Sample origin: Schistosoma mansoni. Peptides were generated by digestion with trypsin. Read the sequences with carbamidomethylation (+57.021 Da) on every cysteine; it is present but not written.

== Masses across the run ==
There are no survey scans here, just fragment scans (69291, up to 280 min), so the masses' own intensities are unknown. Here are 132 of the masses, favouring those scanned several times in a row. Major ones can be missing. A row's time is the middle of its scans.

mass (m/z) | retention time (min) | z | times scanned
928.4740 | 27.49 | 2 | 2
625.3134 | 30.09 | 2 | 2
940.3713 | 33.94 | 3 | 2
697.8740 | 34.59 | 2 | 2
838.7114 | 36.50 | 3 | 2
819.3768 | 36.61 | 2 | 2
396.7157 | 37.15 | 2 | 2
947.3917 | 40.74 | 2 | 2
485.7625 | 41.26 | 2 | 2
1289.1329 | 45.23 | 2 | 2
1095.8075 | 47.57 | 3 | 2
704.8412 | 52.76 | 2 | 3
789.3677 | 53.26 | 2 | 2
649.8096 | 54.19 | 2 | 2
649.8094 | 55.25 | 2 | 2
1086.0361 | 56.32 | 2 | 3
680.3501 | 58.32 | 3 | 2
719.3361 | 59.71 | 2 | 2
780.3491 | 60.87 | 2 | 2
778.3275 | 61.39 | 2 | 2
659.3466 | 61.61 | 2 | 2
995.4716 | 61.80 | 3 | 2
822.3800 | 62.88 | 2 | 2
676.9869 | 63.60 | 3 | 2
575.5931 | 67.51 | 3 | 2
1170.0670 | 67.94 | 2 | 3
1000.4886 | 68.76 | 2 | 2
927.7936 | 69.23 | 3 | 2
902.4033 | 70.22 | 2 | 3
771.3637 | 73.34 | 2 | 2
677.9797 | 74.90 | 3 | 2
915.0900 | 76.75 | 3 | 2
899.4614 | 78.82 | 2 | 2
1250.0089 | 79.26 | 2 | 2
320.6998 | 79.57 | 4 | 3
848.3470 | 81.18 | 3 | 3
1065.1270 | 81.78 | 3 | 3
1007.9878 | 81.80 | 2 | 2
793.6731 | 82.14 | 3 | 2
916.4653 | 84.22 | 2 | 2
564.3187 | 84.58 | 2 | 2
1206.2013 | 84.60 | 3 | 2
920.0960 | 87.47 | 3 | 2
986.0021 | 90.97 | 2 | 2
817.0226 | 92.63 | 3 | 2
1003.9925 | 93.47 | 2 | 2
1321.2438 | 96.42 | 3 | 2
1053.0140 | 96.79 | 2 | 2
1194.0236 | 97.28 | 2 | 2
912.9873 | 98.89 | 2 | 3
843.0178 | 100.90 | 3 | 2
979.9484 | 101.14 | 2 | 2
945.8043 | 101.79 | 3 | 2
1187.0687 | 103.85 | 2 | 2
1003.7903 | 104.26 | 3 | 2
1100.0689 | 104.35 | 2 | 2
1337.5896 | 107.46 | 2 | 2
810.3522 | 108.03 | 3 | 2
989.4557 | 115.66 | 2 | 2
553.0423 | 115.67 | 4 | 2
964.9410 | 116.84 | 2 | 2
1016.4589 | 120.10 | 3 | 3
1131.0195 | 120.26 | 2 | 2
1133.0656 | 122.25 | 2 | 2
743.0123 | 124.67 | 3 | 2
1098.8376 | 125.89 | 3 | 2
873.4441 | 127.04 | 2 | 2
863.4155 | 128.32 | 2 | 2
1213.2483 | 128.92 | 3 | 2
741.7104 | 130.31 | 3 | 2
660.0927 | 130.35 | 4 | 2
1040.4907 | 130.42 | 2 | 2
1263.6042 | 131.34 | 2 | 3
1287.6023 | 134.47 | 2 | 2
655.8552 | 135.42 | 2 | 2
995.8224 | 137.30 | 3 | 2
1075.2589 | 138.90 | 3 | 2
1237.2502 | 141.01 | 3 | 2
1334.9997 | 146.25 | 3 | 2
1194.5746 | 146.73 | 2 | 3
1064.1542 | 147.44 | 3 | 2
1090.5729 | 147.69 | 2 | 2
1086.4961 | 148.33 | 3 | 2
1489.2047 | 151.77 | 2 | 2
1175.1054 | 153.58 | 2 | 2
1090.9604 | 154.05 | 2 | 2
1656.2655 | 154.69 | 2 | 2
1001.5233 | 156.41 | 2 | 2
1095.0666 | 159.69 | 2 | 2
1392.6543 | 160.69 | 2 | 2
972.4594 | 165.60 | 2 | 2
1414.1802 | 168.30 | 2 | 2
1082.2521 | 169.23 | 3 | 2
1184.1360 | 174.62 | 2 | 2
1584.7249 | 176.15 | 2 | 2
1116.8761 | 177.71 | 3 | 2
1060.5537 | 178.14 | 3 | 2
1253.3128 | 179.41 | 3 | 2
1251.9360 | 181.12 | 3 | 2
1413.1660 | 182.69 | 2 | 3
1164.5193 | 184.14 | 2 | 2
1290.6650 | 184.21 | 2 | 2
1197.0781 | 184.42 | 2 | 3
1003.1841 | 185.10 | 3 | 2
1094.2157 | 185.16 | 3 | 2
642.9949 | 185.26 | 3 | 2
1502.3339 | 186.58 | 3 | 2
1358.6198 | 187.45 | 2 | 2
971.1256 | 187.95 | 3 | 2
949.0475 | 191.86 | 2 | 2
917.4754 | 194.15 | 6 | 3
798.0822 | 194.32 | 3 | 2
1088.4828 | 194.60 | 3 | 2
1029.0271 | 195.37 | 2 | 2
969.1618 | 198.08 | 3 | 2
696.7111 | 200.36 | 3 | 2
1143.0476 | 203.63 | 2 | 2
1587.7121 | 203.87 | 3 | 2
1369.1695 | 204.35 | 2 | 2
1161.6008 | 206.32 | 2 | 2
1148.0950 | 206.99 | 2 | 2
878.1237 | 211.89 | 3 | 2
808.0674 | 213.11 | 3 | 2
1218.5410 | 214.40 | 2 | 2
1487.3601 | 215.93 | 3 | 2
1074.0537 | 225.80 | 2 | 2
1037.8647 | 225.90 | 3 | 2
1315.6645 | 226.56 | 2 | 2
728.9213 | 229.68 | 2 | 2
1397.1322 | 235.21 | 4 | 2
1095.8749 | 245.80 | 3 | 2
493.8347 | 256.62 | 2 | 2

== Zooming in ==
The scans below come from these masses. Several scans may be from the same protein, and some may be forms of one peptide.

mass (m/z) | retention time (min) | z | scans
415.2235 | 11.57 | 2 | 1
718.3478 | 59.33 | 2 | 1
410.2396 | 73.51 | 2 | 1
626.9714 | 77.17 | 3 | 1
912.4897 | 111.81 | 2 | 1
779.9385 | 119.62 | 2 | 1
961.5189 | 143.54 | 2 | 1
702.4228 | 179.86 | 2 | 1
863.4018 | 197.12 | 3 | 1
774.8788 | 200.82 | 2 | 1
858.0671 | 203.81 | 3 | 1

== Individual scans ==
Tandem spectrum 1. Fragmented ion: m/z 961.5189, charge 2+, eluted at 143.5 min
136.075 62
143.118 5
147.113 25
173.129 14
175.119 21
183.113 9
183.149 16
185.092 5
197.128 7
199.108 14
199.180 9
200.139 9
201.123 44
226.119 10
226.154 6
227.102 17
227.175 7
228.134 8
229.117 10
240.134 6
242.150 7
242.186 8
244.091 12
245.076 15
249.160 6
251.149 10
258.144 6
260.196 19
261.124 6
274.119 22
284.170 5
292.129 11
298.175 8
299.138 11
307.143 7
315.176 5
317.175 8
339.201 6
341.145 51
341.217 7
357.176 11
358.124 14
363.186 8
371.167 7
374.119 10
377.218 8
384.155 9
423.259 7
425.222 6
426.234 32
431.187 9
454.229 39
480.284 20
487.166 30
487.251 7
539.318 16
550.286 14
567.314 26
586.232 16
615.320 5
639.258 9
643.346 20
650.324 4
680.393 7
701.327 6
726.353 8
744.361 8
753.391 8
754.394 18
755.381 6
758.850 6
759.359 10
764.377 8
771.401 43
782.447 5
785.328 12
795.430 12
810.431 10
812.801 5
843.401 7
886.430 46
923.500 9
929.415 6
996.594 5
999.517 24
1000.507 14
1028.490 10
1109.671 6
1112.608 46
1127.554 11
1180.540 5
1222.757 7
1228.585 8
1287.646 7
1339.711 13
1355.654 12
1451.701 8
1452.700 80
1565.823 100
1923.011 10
Peptide call: DLKPENILIDQYGYLK, probability 0.99
Peak identities:
147.113 y1
260.196 y2
423.259 y3
480.284 y4
643.346 y5
771.401 y6
886.430 y7
999.517 y8
1112.608 y9
1339.711 y11
1565.823 y13
229.117 b2
810.431 b7
242.186 y2-H2O
339.201 b3-H2O
567.314 b10-H2O^2
201.123 a2
341.145 PEN internal
341.217 NIL internal
357.176 ENI internal
384.155 YGY internal
454.229 PENI internal
680.393 PENILI internal
136.075 immonium Y

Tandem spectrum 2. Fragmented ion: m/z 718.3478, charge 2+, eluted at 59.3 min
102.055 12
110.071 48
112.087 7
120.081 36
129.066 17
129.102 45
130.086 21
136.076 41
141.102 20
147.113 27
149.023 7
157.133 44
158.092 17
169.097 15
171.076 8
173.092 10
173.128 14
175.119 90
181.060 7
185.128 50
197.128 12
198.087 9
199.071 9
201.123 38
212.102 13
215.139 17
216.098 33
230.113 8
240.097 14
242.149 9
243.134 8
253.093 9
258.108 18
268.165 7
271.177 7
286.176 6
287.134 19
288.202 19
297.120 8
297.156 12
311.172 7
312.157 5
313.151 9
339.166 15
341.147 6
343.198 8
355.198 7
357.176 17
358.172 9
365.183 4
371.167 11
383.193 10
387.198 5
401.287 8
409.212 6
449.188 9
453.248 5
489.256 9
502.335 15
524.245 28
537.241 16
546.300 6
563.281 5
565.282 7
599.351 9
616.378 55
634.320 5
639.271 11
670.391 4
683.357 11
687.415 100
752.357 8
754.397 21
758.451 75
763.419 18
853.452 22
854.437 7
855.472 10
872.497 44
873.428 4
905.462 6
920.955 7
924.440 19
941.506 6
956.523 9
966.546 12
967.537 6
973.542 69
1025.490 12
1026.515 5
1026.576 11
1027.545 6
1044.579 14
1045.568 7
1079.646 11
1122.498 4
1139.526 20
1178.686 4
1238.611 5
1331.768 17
Peptide call: PAQNTATLDSFDR, probability 0.99
Peak identities:
175.119 y1
524.245 y4
639.271 y5
752.357 y6
924.440 y8
1025.490 y9
1139.526 y10
169.097 b2
297.156 b3
158.092 y1-NH3
1122.498 y10-NH3
141.102 a2
112.087 immonium R-NH3
120.081 immonium F

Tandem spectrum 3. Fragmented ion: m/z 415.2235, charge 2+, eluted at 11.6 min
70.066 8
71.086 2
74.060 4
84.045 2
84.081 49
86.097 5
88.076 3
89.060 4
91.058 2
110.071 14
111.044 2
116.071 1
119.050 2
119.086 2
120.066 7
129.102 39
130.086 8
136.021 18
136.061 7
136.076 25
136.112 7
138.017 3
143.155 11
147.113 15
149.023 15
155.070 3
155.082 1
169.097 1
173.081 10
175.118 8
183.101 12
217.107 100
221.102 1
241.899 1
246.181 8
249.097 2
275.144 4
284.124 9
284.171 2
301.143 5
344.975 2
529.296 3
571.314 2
Peptide call: KGDPADVK, probability 0.65
Peak identities:
147.113 y1
246.181 y2
529.296 y5
129.102 y1-H2O
130.086 y1-NH3
169.097 b2-NH3
284.124 b3-NH3
70.066 immonium P
84.081 immonium K-NH3

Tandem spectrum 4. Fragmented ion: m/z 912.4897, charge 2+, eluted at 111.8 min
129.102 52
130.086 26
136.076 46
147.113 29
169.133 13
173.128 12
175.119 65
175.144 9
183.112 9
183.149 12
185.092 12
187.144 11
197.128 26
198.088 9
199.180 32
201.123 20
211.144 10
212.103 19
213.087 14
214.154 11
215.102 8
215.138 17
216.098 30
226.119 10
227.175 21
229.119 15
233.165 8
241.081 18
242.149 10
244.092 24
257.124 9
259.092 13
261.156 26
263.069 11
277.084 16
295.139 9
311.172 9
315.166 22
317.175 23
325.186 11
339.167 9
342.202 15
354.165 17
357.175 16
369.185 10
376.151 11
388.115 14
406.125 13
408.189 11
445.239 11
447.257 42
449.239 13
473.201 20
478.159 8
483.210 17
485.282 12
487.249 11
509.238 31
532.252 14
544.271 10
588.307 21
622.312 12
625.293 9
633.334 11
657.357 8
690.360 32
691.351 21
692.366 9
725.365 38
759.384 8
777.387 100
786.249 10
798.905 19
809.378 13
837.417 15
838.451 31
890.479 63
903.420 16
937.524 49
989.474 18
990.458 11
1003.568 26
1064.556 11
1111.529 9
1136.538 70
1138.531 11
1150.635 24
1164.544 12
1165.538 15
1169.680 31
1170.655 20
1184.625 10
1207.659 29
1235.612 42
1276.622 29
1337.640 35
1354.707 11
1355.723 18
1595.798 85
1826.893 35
Peptide call: IIDQFGNVVLHNAVER, probability 0.99
Peak identities:
175.119 y1
588.307 y5
725.365 y6
838.451 y7
937.524 y8
1150.635 y10
1207.659 y11
1354.707 y12
227.175 b2
342.202 b3
199.180 a2

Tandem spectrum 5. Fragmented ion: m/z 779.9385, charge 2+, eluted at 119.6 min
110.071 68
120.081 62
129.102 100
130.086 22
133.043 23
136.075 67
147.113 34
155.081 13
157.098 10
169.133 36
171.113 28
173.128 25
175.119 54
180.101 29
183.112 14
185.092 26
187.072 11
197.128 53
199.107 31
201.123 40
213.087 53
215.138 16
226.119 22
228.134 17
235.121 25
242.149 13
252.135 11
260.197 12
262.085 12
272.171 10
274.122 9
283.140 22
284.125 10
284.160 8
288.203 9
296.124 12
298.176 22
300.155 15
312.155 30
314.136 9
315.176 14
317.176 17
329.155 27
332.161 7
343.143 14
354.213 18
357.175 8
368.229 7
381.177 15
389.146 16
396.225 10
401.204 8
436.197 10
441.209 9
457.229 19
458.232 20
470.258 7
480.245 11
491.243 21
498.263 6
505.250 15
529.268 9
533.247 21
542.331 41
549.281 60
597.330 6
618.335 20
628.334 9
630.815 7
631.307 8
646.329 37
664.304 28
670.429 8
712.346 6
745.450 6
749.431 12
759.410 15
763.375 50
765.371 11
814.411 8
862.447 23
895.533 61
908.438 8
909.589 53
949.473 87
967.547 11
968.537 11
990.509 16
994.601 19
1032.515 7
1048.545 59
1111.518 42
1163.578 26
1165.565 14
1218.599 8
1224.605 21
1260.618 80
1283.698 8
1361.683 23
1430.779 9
Peptide call: KFCDVPQGILLIR, probability 0.65
Peak identities:
175.119 y1
288.203 y2
909.589 y8
1283.698 y11
1430.779 y12
436.197 b3
120.081 immonium F
133.043 immonium C(cam)
Probably mixed in: VPTPDVSVVDLTCR/2 at m/z 779.40, with b2 197.128, b3 298.176, y4 549.281, y5 664.304, y6 763.375, y7 862.447, y8 949.473, y9 1048.545, y11 1260.618

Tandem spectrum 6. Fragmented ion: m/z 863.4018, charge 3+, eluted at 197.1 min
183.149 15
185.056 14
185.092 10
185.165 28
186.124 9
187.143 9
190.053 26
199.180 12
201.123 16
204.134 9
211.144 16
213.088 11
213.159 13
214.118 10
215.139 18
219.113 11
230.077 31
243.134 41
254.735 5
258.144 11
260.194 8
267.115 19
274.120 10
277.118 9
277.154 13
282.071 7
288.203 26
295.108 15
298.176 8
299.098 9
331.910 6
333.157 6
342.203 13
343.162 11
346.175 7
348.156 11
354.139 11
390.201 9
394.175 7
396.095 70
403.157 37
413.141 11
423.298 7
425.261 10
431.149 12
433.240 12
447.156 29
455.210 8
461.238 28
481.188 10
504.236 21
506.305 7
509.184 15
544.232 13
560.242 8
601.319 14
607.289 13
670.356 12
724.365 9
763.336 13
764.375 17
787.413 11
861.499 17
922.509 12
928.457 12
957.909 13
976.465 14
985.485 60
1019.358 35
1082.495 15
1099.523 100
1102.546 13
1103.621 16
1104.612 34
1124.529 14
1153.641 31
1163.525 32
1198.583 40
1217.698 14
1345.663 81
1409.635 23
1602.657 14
Peptide call: DNSNLYMVLEFVNGGEM[Oxidation]FSHLR, probability 0.80; alternatively DNSNLYM[Oxidation]VLEFVNGGEMFSHLR, probability 0.10
Peak identities under the best match:
288.203 y2
425.261 y3
1163.525 y10
230.077 b2
431.149 b4
544.232 b5
928.457 y8-CH4SO
985.485 y9-CH4SO
1099.523 y10-CH4SO
1345.663 y12-CH4SO
299.098 b3-H2O
413.141 b4-H2O
403.157 a4

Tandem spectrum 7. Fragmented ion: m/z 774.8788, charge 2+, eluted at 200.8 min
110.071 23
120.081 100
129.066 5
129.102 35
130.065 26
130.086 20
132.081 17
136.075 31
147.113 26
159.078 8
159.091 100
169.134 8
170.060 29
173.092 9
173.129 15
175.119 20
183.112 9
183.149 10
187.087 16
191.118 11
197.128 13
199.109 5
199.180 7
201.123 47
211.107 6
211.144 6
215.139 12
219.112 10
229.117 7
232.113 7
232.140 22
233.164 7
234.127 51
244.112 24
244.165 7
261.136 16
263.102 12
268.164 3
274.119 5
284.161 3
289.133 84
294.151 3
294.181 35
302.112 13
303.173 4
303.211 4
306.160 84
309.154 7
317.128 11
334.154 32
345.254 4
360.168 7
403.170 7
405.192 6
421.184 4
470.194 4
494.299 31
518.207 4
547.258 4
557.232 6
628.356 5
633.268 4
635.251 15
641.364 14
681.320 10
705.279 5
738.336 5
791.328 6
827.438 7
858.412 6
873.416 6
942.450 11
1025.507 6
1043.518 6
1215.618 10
Peptide call: WFATTDWFSIFK, probability 0.99
Peak identities:
147.113 y1
294.181 y2
494.299 y4
641.364 y5
827.438 y6
1043.518 y8
334.154 b2
405.192 b3
129.102 y1-H2O
130.086 y1-NH3
1025.507 y8-H2O
306.160 a2
421.184 WFS internal
120.081 immonium F
159.091 immonium W

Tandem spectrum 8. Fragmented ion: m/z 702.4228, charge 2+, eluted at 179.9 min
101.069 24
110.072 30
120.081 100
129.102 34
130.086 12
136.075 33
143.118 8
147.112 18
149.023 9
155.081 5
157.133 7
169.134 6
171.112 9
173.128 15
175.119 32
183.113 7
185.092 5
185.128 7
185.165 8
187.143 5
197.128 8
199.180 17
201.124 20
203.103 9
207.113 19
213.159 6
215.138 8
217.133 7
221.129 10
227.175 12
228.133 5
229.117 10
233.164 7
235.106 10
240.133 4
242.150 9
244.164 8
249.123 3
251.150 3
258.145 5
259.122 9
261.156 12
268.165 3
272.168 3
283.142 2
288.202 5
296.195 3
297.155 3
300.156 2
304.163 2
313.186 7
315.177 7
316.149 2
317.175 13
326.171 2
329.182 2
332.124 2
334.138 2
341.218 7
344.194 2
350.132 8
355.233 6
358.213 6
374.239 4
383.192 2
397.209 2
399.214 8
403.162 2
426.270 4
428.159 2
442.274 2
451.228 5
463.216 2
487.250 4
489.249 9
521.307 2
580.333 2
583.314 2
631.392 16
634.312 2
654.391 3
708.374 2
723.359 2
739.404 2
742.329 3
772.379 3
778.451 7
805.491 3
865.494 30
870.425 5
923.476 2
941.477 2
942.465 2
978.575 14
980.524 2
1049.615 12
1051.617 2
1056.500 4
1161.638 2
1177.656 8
Peptide call: ILQAISFPFLVR, probability 0.99
Peak identities:
175.119 y1
631.392 y5
778.451 y6
865.494 y7
978.575 y8
1049.615 y9
227.175 b2
355.233 b3
426.270 b4
580.333 y10-H2O^2
199.180 a2
313.186 LQA internal
358.213 PFL internal
101.069 immonium Q
120.081 immonium F
Probably mixed in: FSLDAFSDFLNK/2 at m/z 702.35, with y1 147.112, b2 235.106, y2 261.156, y3 374.239, b4 463.216, y4 521.307, y8 941.477, y9 1056.500

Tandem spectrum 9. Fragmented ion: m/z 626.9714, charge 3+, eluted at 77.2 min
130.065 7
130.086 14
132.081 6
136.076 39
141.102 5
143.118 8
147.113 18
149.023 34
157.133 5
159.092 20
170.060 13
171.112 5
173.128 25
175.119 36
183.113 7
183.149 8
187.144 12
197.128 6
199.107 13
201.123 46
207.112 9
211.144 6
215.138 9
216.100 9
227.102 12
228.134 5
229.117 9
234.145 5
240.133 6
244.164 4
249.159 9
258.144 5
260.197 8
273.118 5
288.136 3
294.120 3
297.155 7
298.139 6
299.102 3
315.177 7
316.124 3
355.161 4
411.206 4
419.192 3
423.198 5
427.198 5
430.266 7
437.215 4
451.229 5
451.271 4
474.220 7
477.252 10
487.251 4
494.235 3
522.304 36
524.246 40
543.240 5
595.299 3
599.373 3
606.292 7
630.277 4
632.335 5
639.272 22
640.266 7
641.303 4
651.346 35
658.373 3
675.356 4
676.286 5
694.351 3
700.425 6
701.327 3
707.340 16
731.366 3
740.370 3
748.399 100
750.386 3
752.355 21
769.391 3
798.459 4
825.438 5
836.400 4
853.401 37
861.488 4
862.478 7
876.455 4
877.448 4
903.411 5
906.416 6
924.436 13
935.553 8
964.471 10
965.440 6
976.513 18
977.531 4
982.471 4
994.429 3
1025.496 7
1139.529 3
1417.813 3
Relative to scan 2, the neutral mass is about 443.21 Da heavier. Recurring here: that scan's y1, y4, y5, y6, y8, y9 and y10. Moved by the same mass: that scan's b3 to 740.370 (b6 here).
Peptide call: WEKPAQNTATLDSFDR, probability 0.99
Peak identities:
175.119 y1
437.215 y3
524.246 y4
639.272 y5
752.355 y6
853.401 y7
427.198 y7^2
924.436 y8
1025.496 y9
1139.529 y10
316.124 b2
740.370 b6
273.118 y2-NH3
906.416 y8-H2O
836.400 b7-H2O
419.192 b7-NH3^2
288.136 a2
297.155 PAQ internal
159.092 immonium W

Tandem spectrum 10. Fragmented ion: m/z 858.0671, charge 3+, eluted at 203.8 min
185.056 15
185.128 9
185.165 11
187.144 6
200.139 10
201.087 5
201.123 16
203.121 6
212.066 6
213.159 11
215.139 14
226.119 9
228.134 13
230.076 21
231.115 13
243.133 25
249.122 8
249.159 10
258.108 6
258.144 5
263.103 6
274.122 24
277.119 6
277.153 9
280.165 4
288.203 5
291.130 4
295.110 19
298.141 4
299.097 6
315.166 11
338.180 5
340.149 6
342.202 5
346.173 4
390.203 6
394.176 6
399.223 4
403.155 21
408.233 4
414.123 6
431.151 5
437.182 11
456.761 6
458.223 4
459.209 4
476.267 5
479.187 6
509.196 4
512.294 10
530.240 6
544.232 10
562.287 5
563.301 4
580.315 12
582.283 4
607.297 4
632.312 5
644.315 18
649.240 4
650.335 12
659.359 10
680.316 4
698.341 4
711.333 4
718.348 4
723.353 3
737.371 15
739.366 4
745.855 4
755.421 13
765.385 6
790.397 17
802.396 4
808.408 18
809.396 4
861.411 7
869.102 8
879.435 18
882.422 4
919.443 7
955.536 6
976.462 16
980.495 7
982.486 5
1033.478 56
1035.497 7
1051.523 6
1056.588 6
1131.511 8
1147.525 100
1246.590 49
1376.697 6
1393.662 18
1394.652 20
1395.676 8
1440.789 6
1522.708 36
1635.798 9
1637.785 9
Peptide call: DNSNLYMVLEFVNGGEMFSHLR, probability 0.99
Peak identities:
288.203 y2
512.294 y4
659.359 y5
790.397 y6
919.443 y7
976.462 y8
1033.478 y9
1147.525 y10
1246.590 y11
1393.662 y12
1522.708 y13
1635.798 y14
230.076 b2
431.151 b4
544.232 b5
408.233 y3-NH3
809.396 y14-H2O^2
212.066 b2-H2O
299.097 b3-H2O
414.123 b4-NH3
403.155 a4
315.166 SNL internal
338.180 SHL internal
342.202 VLE internal
390.203 LEF internal
394.176 YMV internal

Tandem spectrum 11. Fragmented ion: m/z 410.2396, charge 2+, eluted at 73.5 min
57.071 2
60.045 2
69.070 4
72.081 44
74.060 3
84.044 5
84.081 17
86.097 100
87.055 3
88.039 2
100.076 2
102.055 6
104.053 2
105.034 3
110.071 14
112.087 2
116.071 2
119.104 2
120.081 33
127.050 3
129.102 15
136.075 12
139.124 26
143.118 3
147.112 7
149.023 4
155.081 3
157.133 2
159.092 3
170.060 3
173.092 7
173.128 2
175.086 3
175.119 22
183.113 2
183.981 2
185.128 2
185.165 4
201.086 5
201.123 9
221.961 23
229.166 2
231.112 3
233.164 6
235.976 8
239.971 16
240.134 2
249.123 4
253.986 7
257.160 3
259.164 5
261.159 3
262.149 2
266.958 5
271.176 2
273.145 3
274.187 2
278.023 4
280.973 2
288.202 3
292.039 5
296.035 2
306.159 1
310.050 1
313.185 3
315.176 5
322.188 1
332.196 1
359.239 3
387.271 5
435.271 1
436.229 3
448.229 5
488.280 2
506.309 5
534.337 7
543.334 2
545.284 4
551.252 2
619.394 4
Peptide call: AELFAIR, probability 0.65
Peak identities:
175.119 y1
288.202 y2
359.239 y3
506.309 y4
619.394 y5
201.086 b2
271.176 y2-NH3
173.092 a2
332.196 LFA internal
84.044 immonium E-H2O
86.097 immonium L/I
102.055 immonium E
112.087 immonium R-NH3
120.081 immonium F

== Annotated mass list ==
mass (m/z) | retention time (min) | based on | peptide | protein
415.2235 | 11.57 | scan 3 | KGDPADVK (uncertain) | cAMP-dependent protein kinase (C7DPD5), if the peptide is right
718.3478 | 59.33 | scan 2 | PAQNTATLDSFDR | cAMP-dependent protein kinase (C7DPD5)
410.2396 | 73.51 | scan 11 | AELFAIR (uncertain) | LSM1, if the peptide is right
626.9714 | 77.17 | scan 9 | WEKPAQNTATLDSFDR | cAMP-dependent protein kinase (C7DPD5)
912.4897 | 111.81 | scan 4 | IIDQFGNVVLHNAVER | LSM1
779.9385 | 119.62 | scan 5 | KFCDVPQGILLIR (uncertain) | LSM1, if the peptide is right
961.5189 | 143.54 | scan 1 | DLKPENILIDQYGYLK | cAMP-dependent protein kinase (C7DPD5)
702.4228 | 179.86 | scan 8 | ILQAISFPFLVR | cAMP-dependent protein kinase (C7DPD5)
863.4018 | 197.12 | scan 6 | DNSNLYMVLEFVNGGEM[Oxidation]FSHLR (site uncertain) | cAMP-dependent protein kinase (C7DPD5)
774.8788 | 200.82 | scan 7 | WFATTDWFSIFK | cAMP-dependent protein kinase (C7DPD5)
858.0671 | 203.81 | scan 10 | DNSNLYMVLEFVNGGEMFSHLR | cAMP-dependent protein kinase (C7DPD5)

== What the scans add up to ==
- Scans 1, 2, 6, 7, 8, 9 and 10: 6 peptides of cAMP-dependent protein kinase (C7DPD5). These scans cover residues 30-45, 94-105, 112-133, 166-181 and 296-307 of its 350 residues. Scan 3 may belong here too.